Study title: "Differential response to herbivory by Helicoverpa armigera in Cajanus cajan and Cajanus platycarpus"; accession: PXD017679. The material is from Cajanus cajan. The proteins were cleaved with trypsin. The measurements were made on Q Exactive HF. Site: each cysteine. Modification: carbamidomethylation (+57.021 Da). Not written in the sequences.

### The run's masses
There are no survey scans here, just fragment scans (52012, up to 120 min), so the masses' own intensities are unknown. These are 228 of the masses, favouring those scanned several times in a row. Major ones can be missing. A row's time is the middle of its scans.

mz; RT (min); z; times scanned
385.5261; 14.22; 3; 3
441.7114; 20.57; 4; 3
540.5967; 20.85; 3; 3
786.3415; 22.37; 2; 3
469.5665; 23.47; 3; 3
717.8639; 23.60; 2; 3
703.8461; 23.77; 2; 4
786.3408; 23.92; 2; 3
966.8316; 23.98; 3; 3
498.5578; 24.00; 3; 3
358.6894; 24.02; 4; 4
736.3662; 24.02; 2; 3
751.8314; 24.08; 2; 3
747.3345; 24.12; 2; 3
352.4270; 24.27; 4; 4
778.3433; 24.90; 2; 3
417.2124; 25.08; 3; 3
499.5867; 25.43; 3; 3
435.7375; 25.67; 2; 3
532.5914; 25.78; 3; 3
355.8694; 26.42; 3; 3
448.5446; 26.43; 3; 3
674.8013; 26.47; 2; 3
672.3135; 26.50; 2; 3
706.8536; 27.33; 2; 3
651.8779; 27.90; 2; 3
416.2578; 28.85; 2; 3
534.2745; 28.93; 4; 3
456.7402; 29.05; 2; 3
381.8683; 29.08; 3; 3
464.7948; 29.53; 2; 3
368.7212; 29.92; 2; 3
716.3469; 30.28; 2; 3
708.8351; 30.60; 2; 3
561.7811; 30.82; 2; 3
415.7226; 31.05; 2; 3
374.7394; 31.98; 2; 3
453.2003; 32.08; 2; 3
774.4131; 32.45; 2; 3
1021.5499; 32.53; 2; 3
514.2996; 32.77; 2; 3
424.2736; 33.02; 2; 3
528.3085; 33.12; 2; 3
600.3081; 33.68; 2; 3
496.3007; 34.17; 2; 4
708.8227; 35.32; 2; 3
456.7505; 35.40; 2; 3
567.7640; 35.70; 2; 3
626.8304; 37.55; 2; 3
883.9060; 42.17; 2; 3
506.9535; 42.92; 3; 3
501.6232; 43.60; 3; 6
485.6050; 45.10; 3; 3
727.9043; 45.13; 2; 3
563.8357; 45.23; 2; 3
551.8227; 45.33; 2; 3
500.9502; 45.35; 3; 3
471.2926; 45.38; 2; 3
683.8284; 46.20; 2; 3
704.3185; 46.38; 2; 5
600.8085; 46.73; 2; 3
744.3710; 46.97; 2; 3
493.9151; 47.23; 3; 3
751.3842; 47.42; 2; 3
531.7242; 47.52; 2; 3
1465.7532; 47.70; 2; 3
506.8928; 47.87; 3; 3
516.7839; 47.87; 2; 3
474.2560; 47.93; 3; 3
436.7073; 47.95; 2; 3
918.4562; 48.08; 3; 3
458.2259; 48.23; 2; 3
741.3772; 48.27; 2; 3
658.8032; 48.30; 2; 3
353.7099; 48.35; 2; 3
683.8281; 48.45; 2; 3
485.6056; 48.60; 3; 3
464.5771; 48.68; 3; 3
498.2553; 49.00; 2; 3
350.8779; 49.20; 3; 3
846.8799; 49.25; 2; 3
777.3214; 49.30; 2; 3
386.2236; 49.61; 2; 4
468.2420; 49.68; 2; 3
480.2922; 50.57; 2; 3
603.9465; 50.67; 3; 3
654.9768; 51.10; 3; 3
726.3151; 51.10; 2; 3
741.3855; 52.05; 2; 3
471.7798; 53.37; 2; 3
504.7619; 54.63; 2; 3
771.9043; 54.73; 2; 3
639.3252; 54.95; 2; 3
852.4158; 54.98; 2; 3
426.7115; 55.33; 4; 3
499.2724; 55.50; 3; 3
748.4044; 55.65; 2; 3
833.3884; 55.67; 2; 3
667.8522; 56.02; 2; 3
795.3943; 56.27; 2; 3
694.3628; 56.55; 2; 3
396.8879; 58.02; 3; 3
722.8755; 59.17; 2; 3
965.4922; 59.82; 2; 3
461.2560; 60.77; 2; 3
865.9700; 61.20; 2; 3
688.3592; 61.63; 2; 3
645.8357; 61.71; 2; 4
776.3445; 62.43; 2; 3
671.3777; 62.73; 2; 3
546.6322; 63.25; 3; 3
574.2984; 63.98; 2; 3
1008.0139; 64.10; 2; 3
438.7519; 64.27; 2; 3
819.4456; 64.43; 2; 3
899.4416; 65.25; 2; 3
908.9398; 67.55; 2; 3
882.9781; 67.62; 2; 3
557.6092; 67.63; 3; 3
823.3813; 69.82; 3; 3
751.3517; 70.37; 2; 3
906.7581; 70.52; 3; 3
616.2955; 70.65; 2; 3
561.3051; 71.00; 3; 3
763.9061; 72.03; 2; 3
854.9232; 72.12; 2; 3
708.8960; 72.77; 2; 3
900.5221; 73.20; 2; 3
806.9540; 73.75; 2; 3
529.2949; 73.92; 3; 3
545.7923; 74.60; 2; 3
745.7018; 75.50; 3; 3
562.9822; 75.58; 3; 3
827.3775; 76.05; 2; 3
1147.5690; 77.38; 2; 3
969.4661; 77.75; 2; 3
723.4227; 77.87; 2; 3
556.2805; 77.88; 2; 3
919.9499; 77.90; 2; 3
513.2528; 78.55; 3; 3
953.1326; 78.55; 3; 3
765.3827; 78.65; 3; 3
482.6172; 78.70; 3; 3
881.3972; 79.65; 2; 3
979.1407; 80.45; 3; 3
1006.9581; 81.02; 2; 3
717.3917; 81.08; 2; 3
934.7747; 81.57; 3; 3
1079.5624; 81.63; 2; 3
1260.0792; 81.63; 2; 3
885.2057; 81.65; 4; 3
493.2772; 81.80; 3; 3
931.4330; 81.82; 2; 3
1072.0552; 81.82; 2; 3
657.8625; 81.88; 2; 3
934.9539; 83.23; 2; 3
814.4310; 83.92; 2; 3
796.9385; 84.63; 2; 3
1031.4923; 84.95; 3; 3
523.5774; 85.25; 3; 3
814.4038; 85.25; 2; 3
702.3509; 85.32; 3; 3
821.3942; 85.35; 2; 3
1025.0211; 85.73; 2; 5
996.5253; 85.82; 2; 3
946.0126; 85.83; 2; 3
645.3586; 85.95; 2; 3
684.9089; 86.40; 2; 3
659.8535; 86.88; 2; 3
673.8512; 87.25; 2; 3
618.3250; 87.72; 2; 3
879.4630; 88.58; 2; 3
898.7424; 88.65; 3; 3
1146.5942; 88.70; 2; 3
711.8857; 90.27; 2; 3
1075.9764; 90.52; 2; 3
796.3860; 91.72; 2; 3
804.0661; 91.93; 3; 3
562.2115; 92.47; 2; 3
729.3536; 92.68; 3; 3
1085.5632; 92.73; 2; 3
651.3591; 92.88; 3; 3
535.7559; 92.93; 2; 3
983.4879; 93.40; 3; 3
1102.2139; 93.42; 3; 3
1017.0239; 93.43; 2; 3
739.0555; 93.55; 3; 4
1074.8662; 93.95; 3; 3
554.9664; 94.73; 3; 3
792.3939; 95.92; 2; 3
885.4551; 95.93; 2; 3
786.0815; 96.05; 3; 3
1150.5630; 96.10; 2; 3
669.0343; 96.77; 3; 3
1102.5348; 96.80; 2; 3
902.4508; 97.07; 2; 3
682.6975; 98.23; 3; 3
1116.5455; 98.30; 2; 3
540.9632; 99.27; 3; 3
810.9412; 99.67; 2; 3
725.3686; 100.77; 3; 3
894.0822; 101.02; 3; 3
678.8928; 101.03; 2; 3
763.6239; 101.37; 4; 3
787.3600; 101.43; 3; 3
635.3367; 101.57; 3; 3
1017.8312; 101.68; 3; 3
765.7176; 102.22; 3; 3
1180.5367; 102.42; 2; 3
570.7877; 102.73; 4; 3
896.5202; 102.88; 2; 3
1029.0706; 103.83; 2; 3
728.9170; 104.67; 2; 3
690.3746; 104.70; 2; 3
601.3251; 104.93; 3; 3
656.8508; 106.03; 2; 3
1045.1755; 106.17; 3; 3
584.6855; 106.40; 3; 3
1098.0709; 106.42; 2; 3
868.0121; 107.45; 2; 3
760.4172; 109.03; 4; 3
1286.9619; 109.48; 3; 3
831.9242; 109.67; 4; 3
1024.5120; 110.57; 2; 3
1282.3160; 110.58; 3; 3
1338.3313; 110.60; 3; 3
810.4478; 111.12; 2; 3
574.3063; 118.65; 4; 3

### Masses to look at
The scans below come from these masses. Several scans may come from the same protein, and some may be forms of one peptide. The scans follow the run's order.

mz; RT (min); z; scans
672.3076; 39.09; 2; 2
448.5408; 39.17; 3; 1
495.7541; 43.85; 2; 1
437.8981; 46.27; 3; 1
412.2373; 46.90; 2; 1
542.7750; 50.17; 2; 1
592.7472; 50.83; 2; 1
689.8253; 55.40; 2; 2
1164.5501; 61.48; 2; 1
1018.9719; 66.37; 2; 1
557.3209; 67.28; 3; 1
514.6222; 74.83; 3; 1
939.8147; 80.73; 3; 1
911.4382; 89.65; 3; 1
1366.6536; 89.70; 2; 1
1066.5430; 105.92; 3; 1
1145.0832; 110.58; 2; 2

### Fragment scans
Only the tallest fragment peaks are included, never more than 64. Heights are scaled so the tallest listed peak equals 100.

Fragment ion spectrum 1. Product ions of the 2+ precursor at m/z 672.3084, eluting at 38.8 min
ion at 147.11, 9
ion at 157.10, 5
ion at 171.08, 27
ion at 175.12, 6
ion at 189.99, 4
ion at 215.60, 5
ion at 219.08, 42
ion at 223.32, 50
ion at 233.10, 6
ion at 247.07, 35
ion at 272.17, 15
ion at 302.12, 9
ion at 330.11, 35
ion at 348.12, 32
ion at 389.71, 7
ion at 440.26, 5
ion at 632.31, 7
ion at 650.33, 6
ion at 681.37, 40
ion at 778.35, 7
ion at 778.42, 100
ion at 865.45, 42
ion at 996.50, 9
What each peak is:
mz,ion
147.11,y1
157.10,int(GV)
219.08,a2
233.10,int(MT)
247.07,b2
330.11,b3-H2O
348.12,b3
389.71,y8^2
440.26,y4
681.37,y7
778.42,y8
865.45,y9
996.50,y10
Peptide candidates:
#1 DMTMSPPGSHGVK, 0.99
Protein: Aconitate hydratase (KK1_012930, A0A151THX2)

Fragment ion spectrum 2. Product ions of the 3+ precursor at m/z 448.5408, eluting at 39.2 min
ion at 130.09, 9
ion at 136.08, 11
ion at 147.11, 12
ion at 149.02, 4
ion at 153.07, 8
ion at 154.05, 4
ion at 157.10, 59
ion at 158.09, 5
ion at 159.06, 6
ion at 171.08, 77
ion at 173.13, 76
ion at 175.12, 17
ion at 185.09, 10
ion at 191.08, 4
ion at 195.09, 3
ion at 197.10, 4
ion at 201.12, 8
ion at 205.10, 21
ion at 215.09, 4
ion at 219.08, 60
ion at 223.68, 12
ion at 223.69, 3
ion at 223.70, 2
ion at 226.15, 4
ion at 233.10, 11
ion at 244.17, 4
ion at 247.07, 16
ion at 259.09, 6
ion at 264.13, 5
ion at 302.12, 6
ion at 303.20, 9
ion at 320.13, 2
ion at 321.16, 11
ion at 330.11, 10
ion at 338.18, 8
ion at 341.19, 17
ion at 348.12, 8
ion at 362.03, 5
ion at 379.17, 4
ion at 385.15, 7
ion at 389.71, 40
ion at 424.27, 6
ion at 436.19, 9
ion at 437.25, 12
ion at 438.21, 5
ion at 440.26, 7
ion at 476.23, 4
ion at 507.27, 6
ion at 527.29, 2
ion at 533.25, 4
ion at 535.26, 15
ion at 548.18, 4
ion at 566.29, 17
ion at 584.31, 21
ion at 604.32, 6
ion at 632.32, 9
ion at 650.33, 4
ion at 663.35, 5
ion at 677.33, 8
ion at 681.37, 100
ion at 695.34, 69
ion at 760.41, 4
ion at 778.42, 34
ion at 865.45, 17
Same neutral mass as scan 1, in a different charge state and at about the same time. Recurring here: that scan's b2, b3, y1, y4, y7, y8, y8^2 and y9.
What each peak is:
mz,ion
130.09,y1-NH3
147.11,y1
219.08,a2
247.07,b2
303.20,y3
320.13,a3
330.11,b3-H2O
341.19,y7^2
348.12,b3
379.17,int(PGSH)
389.71,y8^2
436.19,int(PGSHG)
440.26,y4
476.23,int(PPGSH)
527.29,y5
533.25,int(PPGSHG)
535.26,int(PGSHGV)
548.18,b5-H2O
584.31,y6
663.35,y7-H2O
681.37,y7
760.41,y8-H2O
778.42,y8
865.45,y9
Peptide candidates:
#1 DMTMSPPGSHGVK, 0.99
Protein: Aconitate hydratase (KK1_012930, A0A151THX2)

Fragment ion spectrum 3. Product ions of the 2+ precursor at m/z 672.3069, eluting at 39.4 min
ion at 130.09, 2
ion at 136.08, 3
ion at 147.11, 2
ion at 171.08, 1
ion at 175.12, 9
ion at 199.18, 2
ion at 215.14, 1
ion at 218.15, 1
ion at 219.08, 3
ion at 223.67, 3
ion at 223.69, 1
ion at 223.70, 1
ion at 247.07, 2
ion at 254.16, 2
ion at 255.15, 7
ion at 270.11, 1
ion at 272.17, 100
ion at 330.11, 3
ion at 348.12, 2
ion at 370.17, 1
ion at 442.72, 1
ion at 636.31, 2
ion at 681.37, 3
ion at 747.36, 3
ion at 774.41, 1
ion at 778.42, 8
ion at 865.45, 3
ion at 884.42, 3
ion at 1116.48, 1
Same neutral mass as scan 2, in a different charge state and at about the same time. Recurring here: scan 2's b2, b3, y1, y7, y8 and y9.
What each peak is:
mz,ion
130.09,y1-NH3
147.11,y1
219.08,a2
247.07,b2
330.11,b3-H2O
348.12,b3
681.37,y7
778.42,y8
865.45,y9
Peptide candidates:
#1 DMTMSPPGSHGVK, 0.99
Protein: Aconitate hydratase (KK1_012930, A0A151THX2)

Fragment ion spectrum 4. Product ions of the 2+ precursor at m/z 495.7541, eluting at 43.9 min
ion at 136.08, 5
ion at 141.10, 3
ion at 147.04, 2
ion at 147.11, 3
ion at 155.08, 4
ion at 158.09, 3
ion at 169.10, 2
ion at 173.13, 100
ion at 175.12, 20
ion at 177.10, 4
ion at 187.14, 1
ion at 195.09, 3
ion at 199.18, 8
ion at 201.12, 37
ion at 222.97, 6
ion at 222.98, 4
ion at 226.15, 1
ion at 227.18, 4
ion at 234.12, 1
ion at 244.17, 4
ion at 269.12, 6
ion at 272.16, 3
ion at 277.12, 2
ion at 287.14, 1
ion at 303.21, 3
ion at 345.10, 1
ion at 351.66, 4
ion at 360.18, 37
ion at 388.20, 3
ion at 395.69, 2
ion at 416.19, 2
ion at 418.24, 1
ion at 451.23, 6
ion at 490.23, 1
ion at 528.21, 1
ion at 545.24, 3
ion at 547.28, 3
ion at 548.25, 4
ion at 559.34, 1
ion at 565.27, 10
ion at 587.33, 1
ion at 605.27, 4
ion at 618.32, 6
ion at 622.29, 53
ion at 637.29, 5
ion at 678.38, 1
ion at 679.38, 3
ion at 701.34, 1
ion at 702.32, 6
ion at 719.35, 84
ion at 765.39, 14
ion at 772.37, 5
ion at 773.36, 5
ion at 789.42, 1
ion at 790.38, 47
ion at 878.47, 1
What each peak is:
mz,ion
141.10,int(AP-CO)
155.08,int(PG)
158.09,y1-NH3
169.10,int(AP)
173.13,a2
175.12,y1
201.12,b2
244.17,a3
269.12,int(PGN)
272.16,b3
277.12,int(FE)
287.14,y2-NH3
351.66,y6-NH3^2
360.18,y6^2
395.69,y7^2
416.19,int(PGNF)
451.23,y3
545.24,int(PGNFE)
548.25,y4-NH3
565.27,y4
605.27,y5-NH3
622.29,y5
701.34,y6-H2O
702.32,y6-NH3
719.35,y6
772.37,y7-H2O
773.36,y7-NH3
790.38,y7
Peptide candidates:
#1 SIAPGNFER, 0.99
Protein: glucan endo-1,3-beta-D-glucosidase (KK1_018355, A0A151T9Q8)

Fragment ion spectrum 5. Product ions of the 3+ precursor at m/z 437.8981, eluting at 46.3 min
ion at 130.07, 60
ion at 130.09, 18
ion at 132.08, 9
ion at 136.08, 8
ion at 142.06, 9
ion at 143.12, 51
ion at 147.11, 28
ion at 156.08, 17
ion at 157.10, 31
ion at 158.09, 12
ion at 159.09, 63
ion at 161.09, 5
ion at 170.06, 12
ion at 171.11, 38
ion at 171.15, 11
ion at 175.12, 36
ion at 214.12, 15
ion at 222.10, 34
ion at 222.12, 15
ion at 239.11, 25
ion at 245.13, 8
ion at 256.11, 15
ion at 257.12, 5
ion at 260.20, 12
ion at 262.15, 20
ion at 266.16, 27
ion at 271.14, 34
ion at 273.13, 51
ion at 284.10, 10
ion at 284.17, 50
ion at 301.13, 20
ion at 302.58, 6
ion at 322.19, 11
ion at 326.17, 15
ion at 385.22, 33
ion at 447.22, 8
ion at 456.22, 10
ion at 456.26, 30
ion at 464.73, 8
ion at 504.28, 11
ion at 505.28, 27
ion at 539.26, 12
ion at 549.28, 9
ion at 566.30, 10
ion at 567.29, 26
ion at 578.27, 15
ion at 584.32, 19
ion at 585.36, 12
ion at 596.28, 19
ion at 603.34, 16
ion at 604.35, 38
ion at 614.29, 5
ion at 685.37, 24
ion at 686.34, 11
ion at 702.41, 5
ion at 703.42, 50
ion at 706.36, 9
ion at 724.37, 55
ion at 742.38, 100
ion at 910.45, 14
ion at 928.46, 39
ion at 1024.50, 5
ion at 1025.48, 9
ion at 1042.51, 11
What each peak is:
mz,ion
130.09,y1-NH3
143.12,a2
147.11,y1
157.10,int(GV)
159.09,immonium W
171.11,b2
214.12,int(VN)
239.11,int(TH)
266.16,y2-H2O
271.14,int(GVN)
273.13,int(NW-CO)
284.17,y2
301.13,int(NW)
385.22,y3
456.22,y8-NH3^2
456.26,y4
464.73,y8^2
566.30,y5-H2O
567.29,y5-NH3
584.32,y5
724.37,y7-H2O
742.38,y7
928.46,y8
1024.50,y9-H2O
1025.48,y9-NH3
1042.51,y9
Peptide candidates:
#1 LGVNWGTQATHK, 0.99
Protein: glucan endo-1,3-beta-D-glucosidase (KK1_018355, A0A151T9Q8)

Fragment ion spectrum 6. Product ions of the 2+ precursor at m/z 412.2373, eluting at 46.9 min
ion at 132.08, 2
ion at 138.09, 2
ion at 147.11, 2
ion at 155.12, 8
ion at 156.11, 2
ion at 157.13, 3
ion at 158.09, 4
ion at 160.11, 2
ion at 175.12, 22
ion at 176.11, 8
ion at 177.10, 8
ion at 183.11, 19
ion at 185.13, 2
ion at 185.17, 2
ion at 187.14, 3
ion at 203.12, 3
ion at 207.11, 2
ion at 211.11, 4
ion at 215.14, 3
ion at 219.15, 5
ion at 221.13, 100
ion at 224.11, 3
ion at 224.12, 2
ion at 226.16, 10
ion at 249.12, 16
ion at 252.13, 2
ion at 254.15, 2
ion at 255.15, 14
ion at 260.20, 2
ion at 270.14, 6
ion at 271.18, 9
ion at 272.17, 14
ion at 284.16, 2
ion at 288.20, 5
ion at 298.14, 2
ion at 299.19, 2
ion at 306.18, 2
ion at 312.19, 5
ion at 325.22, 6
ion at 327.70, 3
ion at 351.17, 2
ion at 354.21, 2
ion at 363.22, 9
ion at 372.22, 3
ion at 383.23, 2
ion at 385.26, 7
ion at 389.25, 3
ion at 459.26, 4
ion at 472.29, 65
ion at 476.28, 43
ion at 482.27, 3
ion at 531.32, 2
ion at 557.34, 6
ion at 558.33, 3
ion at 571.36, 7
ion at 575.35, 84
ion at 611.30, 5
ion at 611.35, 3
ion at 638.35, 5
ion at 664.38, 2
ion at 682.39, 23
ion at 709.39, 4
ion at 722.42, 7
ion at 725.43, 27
What each peak is:
mz,ion
158.09,y1-NH3
175.12,y1
187.14,int(TL-CO)
215.14,int(TL)
221.13,a2
249.12,b2
271.18,y2-NH3
288.20,y2
372.22,y3-NH3
389.25,y3
459.26,y4-NH3
476.28,y4
557.34,y5-H2O
558.33,y5-NH3
575.35,y5
722.42,y6
Peptide candidates:
#1 TFVSTLR, 0.99
Protein: Aconitate hydratase (KK1_012930, A0A151THX2)

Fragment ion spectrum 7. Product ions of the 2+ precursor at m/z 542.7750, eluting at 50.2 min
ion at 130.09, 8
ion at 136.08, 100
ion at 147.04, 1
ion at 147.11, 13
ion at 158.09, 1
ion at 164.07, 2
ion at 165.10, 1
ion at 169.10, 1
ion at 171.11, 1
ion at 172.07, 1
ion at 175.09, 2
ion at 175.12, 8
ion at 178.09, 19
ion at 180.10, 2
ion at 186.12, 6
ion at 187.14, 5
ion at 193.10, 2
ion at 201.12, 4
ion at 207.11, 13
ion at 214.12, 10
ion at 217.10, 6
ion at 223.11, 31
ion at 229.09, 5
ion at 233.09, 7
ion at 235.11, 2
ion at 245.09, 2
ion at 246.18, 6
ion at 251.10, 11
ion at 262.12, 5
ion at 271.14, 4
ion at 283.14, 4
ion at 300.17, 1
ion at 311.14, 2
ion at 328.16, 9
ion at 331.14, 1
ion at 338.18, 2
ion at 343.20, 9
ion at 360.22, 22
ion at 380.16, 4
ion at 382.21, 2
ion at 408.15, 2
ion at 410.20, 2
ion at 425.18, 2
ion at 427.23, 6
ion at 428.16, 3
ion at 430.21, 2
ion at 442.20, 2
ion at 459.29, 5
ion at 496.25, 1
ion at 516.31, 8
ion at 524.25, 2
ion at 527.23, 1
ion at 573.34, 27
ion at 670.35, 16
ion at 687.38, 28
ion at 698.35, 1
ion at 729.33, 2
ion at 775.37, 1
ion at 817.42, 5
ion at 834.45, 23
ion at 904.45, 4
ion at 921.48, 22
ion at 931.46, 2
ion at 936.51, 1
What each peak is:
mz,ion
130.09,y1-NH3
136.08,immonium Y
147.11,y1
172.07,int(NG)
186.12,int(VN-CO)
207.11,int(SF-CO)
214.12,int(VN)
217.10,int(SF-H2O)
223.11,a2
229.09,int(NGG)
233.09,b2-H2O
235.11,int(SF)
246.18,y2
251.10,b2
262.12,int(FN)
271.14,int(GVN)
328.16,int(NGGV)
343.20,y3-NH3
360.22,y3
380.16,b3-H2O
459.29,y4
516.31,y5
573.34,y6
670.35,y7-NH3
687.38,y7
817.42,y8-NH3
834.45,y8
904.45,y9-NH3
921.48,y9
Peptide candidates:
#1 YSFNGGVNVK, 0.99
Protein: glucan endo-1,3-beta-D-glucosidase (KK1_018355, A0A151T9Q8)

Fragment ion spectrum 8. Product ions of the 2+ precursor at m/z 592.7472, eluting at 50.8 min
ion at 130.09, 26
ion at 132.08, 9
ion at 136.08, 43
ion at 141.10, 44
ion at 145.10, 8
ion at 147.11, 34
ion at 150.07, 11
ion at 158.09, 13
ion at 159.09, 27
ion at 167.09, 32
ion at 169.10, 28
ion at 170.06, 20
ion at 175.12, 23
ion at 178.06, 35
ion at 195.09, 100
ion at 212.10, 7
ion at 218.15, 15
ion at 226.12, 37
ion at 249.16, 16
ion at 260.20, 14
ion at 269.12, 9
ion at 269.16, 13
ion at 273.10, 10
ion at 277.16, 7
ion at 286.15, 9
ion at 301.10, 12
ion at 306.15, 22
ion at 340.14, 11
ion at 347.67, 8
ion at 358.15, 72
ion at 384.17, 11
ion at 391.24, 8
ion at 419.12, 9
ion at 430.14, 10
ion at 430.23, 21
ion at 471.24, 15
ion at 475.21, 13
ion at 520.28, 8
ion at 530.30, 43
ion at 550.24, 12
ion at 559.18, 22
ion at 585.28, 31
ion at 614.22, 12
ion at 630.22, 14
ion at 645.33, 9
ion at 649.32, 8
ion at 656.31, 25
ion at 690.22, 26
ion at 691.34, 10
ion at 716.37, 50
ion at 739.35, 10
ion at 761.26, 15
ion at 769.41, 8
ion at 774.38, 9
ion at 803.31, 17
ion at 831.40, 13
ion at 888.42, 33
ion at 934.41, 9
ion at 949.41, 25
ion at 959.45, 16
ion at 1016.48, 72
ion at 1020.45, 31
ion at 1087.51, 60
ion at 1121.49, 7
What each peak is:
mz,ion
130.09,y1-NH3
147.11,y1
159.09,immonium W
218.15,y2
430.23,y4
691.34,y6
774.38,y7-CH4SO
934.41,y8-CH4SO
Peptide candidates:
#1 WCM(ox)FNPDAK, 0.65
#2 none of these, 0.35
Protein: glucan endo-1,3-beta-D-glucosidase (KK1_018355, A0A151T9Q8), if the peptide is right

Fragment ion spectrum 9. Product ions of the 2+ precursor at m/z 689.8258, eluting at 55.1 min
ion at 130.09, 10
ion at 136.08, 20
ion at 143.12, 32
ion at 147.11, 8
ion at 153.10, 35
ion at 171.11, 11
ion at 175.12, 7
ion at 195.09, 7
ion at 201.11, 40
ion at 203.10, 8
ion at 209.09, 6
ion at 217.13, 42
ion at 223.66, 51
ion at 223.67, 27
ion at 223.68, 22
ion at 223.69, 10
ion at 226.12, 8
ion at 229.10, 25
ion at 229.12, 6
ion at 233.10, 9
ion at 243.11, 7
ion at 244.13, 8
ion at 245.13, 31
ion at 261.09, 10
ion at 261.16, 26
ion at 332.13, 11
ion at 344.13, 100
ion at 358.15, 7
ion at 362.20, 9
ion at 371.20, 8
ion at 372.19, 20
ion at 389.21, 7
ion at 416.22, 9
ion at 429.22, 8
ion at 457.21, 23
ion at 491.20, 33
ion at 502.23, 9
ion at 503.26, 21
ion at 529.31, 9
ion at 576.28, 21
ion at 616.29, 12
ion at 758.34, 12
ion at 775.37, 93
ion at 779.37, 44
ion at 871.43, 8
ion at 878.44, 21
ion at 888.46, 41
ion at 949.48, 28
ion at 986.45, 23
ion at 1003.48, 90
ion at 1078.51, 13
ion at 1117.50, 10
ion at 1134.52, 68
What each peak is:
mz,ion
130.09,y1-NH3
147.11,y1
201.11,int(PM-CO)
217.13,a2
229.10,int(PM)
229.12,int(DL)
243.11,int(QN)
244.13,y2-NH3
245.13,b2
261.16,y2
344.13,int(PMD)
358.15,b3-H2O
371.20,y3-H2O
372.19,y3-NH3
389.21,y3
457.21,int(PMDL)
491.20,b4
503.26,y4
616.29,y11^2
758.34,y7-NH3
775.37,y7
871.43,y8-NH3
888.46,y8
986.45,y9-NH3
1003.48,y9
1117.50,y10-NH3
1134.52,y10
Peptide candidates:
#1 FPMDLSGQNQNK, 0.99
Protein: glucan endo-1,3-beta-D-glucosidase (KK1_018355, A0A151T9Q8)

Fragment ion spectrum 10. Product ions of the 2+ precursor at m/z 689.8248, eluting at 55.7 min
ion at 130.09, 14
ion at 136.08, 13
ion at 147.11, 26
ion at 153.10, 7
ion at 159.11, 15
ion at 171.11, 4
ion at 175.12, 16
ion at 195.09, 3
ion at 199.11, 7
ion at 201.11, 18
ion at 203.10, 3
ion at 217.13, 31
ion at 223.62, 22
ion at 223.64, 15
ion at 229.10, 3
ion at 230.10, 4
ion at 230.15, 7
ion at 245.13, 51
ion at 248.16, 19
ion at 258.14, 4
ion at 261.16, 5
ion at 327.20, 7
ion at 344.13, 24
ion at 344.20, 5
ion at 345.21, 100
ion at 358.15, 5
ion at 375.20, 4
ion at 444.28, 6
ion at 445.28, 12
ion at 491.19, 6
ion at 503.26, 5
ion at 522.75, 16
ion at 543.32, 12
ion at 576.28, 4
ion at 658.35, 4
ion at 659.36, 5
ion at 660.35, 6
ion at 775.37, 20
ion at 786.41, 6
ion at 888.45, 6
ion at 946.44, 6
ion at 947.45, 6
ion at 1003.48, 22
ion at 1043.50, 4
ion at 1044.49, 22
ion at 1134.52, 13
The same precursor as scan 9. Recurring here: that scan's b4, y1, y2, y4, y7, y8, y9 and y10.
What each peak is:
mz,ion
130.09,y1-NH3
147.11,y1
217.13,a2
245.13,b2
258.14,int(LSG)
261.16,y2
344.13,int(PMD)
491.19,b4
503.26,y4
775.37,y7
888.45,y8
1003.48,y9
1134.52,y10
Peptide candidates:
#1 FPMDLSGQNQNK, 0.99
Protein: glucan endo-1,3-beta-D-glucosidase (KK1_018355, A0A151T9Q8)
Further peaks fit a co-eluting peptide: SVFPCQDTPAVR/2 at m/z 688.84, with y1 175.12, y5 543.32, y6 658.35, y7 786.41, y8 946.44, y9 1043.50

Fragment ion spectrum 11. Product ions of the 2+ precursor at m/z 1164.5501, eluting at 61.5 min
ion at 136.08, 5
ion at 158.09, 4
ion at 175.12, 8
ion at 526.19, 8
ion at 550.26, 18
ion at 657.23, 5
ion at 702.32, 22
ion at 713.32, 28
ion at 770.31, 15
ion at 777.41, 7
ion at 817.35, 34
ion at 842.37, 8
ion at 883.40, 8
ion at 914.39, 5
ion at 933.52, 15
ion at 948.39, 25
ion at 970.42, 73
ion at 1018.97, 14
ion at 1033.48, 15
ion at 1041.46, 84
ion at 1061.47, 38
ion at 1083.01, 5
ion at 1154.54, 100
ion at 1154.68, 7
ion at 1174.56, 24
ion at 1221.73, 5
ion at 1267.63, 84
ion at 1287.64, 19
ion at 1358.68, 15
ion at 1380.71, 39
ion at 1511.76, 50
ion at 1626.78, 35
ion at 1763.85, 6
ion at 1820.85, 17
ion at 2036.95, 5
What each peak is:
mz,ion
136.08,immonium Y
158.09,y1-NH3
175.12,y1
550.26,y6
702.32,b6
713.32,y7
817.35,b7
842.37,y8
948.39,b8
970.42,y10
1018.97,y20^2
1033.48,a9
1041.46,y11
1061.47,b9
1083.01,y21^2
1154.54,y12
1174.56,b10
1267.63,y13
1287.64,b11
1358.68,b12
1380.71,y14
1511.76,y15
1626.78,y16
1763.85,y17
1820.85,y18
2036.95,y20
Peptide candidates:
#1 YKSEGHDMIILAGAEYGSGSSR, 0.99
Protein: Aconitate hydratase (KK1_012930, A0A151THX2)

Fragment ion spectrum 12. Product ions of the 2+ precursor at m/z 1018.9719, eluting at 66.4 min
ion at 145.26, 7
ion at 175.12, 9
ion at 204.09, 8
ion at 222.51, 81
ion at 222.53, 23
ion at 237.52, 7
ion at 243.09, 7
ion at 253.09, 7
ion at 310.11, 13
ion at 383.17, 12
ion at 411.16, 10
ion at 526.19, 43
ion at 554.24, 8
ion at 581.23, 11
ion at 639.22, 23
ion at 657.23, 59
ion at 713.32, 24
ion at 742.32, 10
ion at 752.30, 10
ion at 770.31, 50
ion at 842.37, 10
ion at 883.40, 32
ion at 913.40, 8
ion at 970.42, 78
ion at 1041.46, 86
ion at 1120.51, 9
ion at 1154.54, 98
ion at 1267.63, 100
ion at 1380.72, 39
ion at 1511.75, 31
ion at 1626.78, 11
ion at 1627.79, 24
Relative to scan 11, this peptide measures about 291.16 Da lighter. Shared peaks include that scan's y8, y10, y11, y12, y13, y14, y15 and y16. Moved by the same mass: scan 11's b6 to 411.16 (b4 here), b7 to 526.19 (b5 here), b8 to 657.23 (b6 here), b9 to 770.31 (b7 here), b10 to 883.40 (b8 here).
What each peak is:
mz,ion
175.12,y1
253.09,int(HD)
310.11,int(GHD)
383.17,a4
411.16,b4
526.19,b5
639.22,b6-H2O
657.23,b6
713.32,y7
742.32,a7
752.30,b7-H2O
770.31,b7
842.37,y8
883.40,b8
913.40,y9
970.42,y10
1041.46,y11
1154.54,y12
1267.63,y13
1380.72,y14
1511.75,y15
1626.78,y16
Peptide candidates:
#1 SEGHDMIILAGAEYGSGSSR, 0.99
Protein: Aconitate hydratase (KK1_012930, A0A151THX2)

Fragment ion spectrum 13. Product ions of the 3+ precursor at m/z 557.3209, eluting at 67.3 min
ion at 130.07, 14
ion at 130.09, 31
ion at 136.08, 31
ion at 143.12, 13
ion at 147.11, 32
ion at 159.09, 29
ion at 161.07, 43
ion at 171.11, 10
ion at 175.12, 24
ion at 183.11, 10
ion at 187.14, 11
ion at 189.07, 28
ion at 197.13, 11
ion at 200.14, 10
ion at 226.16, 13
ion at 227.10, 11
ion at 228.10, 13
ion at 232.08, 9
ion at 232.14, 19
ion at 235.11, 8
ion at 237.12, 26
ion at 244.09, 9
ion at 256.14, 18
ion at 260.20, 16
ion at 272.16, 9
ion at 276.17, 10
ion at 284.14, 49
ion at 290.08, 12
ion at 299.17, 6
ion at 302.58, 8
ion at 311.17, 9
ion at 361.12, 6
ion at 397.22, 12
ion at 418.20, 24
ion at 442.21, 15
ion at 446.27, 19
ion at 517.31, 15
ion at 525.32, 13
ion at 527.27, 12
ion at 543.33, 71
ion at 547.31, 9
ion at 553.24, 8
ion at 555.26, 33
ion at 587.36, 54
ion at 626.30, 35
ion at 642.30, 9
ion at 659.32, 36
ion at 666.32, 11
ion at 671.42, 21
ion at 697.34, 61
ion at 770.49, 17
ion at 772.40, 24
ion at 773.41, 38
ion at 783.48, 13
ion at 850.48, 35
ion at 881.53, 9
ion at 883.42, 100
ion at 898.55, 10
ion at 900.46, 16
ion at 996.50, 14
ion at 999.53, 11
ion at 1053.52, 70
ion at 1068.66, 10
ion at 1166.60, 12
What each peak is:
mz,ion
130.09,y1-NH3
147.11,y1
159.09,immonium W
183.11,b2-NH3
200.14,b2
260.20,y2
299.17,int(GLQ)
361.12,int(ACE)
397.22,int(PWI)
446.27,y3
525.32,y4-H2O
543.33,y4
642.30,b6-NH3
659.32,b6
671.42,y5
770.49,y6
772.40,b7
881.53,y7-NH3
898.55,y7
900.46,b8
999.53,b9
1068.66,y9
Peptide candidates:
#1 KACELGLQVKPWIK, 0.99
Protein: Aconitate hydratase (KK1_012930, A0A151THX2)

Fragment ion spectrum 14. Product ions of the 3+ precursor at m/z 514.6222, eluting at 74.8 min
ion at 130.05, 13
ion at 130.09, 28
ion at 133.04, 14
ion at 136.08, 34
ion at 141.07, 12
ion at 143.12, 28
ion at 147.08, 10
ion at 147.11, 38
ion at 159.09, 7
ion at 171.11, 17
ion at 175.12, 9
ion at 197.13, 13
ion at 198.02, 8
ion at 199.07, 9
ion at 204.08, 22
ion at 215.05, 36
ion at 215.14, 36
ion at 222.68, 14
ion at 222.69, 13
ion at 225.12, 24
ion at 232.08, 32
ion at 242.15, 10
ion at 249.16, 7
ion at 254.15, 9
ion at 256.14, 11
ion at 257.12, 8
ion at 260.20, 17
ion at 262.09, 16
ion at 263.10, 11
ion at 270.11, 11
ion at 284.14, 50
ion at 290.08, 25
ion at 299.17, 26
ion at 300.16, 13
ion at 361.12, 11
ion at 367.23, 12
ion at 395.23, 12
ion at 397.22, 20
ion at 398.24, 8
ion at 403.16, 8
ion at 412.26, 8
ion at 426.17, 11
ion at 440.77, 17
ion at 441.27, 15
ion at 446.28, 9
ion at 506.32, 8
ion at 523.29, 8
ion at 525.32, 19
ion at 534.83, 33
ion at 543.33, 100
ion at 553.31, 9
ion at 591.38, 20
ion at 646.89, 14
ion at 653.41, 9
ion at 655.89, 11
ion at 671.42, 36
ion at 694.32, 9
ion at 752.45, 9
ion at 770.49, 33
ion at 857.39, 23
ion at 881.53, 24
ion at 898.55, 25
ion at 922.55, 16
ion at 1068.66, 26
Against scan 13, this peptide measures about 128.10 Da lighter. Recurring here: that scan's y1, y2, y3, y4, y5, y6, y7 and y9.
What each peak is:
mz,ion
130.09,y1-NH3
133.04,immonium C(cam)
143.12,int(LG-CO)
147.11,y1
159.09,immonium W
171.11,int(LG)
204.08,a2
232.08,b2
242.15,int(LQ)
256.14,int(PW-CO)
260.20,y2
262.09,int(CE-CO)
284.14,int(PW)
290.08,int(CE)
299.17,int(GLQ)
300.16,int(ELG)
361.12,b3
397.22,int(PWI)
398.24,int(GLQV)
403.16,int(CEL)
412.26,int(LGLQ)
441.27,y7-NH3^2
446.28,y3
506.32,y8^2
525.32,y4-H2O
534.83,y9^2
543.33,y4
591.38,y10^2
646.89,y11-H2O^2
655.89,y11^2
671.42,y5
770.49,y6
881.53,y7-NH3
898.55,y7
1068.66,y9
Peptide candidates:
#1 ACELGLQVKPWIK, 0.99
Protein: Aconitate hydratase (KK1_012930, A0A151THX2)

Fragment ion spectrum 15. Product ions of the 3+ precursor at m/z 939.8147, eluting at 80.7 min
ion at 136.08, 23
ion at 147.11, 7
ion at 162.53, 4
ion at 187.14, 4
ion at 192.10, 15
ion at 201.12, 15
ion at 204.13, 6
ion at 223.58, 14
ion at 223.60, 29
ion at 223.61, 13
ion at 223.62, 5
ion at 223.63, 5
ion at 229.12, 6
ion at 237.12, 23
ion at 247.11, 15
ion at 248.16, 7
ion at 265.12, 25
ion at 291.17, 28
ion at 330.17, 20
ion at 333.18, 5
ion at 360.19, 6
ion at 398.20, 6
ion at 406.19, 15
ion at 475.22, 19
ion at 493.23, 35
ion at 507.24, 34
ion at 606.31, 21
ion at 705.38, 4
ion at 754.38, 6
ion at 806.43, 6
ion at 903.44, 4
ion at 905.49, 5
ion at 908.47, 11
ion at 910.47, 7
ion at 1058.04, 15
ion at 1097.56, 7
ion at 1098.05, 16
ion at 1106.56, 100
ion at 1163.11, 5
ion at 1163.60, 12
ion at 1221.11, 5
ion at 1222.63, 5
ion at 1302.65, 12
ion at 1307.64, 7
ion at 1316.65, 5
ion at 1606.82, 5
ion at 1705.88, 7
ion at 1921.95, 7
What each peak is:
mz,ion
136.08,immonium Y
147.11,y1
201.12,int(VT)
204.13,y2
229.12,int(ID)
237.12,a2
247.11,b2-H2O
265.12,b2
291.17,y3
330.17,int(TID)
360.19,b3-H2O
398.20,int(PSNV)
406.19,y4
475.22,b4-H2O
493.23,b4
507.24,y5
606.31,b5
705.38,y7
806.43,y8
905.49,y9
1058.04,y20^2
1097.56,b20-H2O^2
1098.05,b20-NH3^2
1106.56,b20^2
1163.11,y22^2
1302.65,y13
1307.64,b24^2
Peptide candidates:
#1 YTIDLPSNVNEIRPGQDVTVVTDSGK, 0.99
Protein: Aconitate hydratase (KK1_012930, A0A151THX2)

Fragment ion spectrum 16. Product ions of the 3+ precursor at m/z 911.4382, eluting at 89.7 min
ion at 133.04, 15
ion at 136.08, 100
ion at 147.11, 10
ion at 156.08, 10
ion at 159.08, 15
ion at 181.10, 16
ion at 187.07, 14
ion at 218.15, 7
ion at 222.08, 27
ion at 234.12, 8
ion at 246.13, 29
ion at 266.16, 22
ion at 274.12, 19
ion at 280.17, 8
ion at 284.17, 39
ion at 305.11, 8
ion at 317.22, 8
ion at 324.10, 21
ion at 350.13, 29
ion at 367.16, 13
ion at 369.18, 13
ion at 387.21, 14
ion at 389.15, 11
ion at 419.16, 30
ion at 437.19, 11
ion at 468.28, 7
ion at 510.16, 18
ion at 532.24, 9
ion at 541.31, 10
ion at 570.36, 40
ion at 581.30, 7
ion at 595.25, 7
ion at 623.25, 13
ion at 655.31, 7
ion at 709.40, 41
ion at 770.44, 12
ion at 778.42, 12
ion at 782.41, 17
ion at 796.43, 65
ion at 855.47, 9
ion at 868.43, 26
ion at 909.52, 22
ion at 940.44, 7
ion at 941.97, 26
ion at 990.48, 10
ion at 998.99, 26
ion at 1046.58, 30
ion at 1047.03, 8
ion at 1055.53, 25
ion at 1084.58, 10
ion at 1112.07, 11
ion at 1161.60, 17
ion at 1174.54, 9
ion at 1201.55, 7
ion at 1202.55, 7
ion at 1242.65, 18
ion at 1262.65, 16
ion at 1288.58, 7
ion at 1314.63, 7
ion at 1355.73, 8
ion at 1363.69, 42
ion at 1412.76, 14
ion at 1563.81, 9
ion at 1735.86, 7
What each peak is:
mz,ion
133.04,immonium C(cam)
136.08,immonium Y
147.11,y1
159.08,a2
187.07,b2
246.13,int(CL-CO)
266.16,y2-H2O
274.12,int(CL)
284.17,y2
324.10,int(YC)
350.13,b3
387.21,int(CLL)
437.19,int(YCL)
510.16,b4
541.31,y5
581.30,y11^2
595.25,a5
623.25,b5
709.40,y7
778.42,y8-H2O
782.41,y15^2
796.43,y8
868.43,y17^2
909.52,y9
941.97,y18^2
990.48,y19-NH3^2
998.99,y19^2
1046.58,y10
1047.03,y20-NH3^2
1055.53,y20^2
1112.07,y21^2
1161.60,y11
1262.65,y12
1363.69,y13
1563.81,y15
1735.86,y17
Peptide candidates:
#1 DAYCLLNFGDSITTDHISPAGSIHK, 0.99
Protein: Aconitate hydratase (KK1_012930, A0A151THX2)

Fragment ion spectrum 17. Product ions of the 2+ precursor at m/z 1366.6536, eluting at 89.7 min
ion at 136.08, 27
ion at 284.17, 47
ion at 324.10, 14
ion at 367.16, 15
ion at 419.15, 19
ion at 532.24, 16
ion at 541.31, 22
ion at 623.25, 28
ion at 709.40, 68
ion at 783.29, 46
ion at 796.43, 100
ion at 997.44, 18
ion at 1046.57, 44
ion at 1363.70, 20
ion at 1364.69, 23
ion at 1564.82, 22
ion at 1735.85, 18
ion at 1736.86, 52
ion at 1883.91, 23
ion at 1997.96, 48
The same neutral mass as scan 16, at another charge and at about the same time. Recurring here: scan 16's b5, y2, y5, y7, y8, y10, y13 and y17.
What each peak is:
mz,ion
136.08,immonium Y
284.17,y2
324.10,int(YC)
541.31,y5
623.25,b5
709.40,y7
796.43,y8
997.44,b8
1046.57,y10
1363.70,y13
1364.69,y13 M+1
1735.85,y17
Peptide candidates:
#1 DAYCLLNFGDSITTDHISPAGSIHK, 0.90
Protein: Aconitate hydratase (KK1_012930, A0A151THX2)

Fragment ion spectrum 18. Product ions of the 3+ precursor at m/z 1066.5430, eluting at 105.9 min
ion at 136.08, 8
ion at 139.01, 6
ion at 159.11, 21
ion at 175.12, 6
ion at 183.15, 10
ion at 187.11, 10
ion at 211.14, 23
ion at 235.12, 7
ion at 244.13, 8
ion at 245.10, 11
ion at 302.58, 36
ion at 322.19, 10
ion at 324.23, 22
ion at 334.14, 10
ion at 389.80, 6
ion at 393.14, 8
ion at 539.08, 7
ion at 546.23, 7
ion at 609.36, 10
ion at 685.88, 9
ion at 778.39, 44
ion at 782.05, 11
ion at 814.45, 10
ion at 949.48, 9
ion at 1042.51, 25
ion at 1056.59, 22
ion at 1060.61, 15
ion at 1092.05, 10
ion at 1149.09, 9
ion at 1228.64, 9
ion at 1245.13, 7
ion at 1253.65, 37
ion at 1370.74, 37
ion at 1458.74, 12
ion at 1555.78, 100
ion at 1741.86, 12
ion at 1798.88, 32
What each peak is:
mz,ion
136.08,immonium Y
159.11,a2
175.12,y1
183.15,int(LP-CO)
187.11,b2
211.14,int(LP)
244.13,b3
324.23,int(LPI)
393.14,int(GYGD)
609.36,int(PILVGE)
778.39,y15^2
814.45,y8
949.48,y18^2
1042.51,y20^2
1056.59,y10
1092.05,y21^2
1228.64,y12
1245.13,y24-NH3^2
1253.65,y24^2
1458.74,y14
1555.78,y15
1741.86,y16
1798.88,y17
Peptide candidates:
#1 SVGYGDLPILVGEVGWPTEGDKNANVGNALR, 0.90
Protein: glucan endo-1,3-beta-D-glucosidase (KK1_018355, A0A151T9Q8)

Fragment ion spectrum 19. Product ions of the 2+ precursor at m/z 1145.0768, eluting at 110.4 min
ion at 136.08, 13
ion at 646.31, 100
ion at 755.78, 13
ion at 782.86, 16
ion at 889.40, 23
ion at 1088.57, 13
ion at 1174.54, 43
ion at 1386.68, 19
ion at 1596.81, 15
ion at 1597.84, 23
What each peak is:
mz,ion
136.08,immonium Y
646.31,y6
889.40,y8
1174.54,y11
1386.68,y13
1596.81,y15
Peptide candidates:
#1 SVGYGDLPILVGEVGWPTEGDK isolated at M+1, 0.60
#2 none of these, 0.40
Protein: glucan endo-1,3-beta-D-glucosidase (KK1_018355, A0A151T9Q8), if the peptide is right

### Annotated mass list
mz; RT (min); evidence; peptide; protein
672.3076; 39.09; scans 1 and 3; DMTMSPPGSHGVK; Aconitate hydratase (A0A151THX2)
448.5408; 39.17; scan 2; DMTMSPPGSHGVK; Aconitate hydratase (A0A151THX2)
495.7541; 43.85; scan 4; SIAPGNFER; glucan endo-1,3-beta-D-glucosidase (A0A151T9Q8)
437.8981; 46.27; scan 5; LGVNWGTQATHK; glucan endo-1,3-beta-D-glucosidase (A0A151T9Q8)
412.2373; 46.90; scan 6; TFVSTLR; Aconitate hydratase (A0A151THX2)
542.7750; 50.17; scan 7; YSFNGGVNVK; glucan endo-1,3-beta-D-glucosidase (A0A151T9Q8)
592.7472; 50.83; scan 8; WCM(ox)FNPDAK (uncertain); glucan endo-1,3-beta-D-glucosidase (A0A151T9Q8), if the peptide is right
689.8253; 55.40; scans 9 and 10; FPMDLSGQNQNK; glucan endo-1,3-beta-D-glucosidase (A0A151T9Q8)
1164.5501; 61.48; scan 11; YKSEGHDMIILAGAEYGSGSSR; Aconitate hydratase (A0A151THX2)
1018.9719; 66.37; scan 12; SEGHDMIILAGAEYGSGSSR; Aconitate hydratase (A0A151THX2)
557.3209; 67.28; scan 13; KACELGLQVKPWIK; Aconitate hydratase (A0A151THX2)
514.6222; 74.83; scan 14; ACELGLQVKPWIK; Aconitate hydratase (A0A151THX2)
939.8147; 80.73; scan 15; YTIDLPSNVNEIRPGQDVTVVTDSGK; Aconitate hydratase (A0A151THX2)
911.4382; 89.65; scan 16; DAYCLLNFGDSITTDHISPAGSIHK; Aconitate hydratase (A0A151THX2)
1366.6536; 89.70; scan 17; DAYCLLNFGDSITTDHISPAGSIHK; Aconitate hydratase (A0A151THX2)
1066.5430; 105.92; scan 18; SVGYGDLPILVGEVGWPTEGDKNANVGNALR; glucan endo-1,3-beta-D-glucosidase (A0A151T9Q8)
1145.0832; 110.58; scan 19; SVGYGDLPILVGEVGWPTEGDK isolated at M+1 (uncertain); glucan endo-1,3-beta-D-glucosidase (A0A151T9Q8), if the peptide is right

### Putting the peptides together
- Scans 1, 2, 3, 6, 11, 12, 13, 14, 15, 16 and 17: 8 peptides of Aconitate hydratase (KK1_012930, A0A151THX2). These scans cover residues 459-472, 655-692, 764-785 and 840-872 of its 900 residues.
- Scans 4, 5, 7, 9, 10 and 18: 5 peptides of glucan endo-1,3-beta-D-glucosidase (KK1_018355, A0A151T9Q8). These scans cover residues 25-36, 103-112, 254-284, 320-328 and 341-352 of its 479 residues. Scans 8 and 19 may belong here too.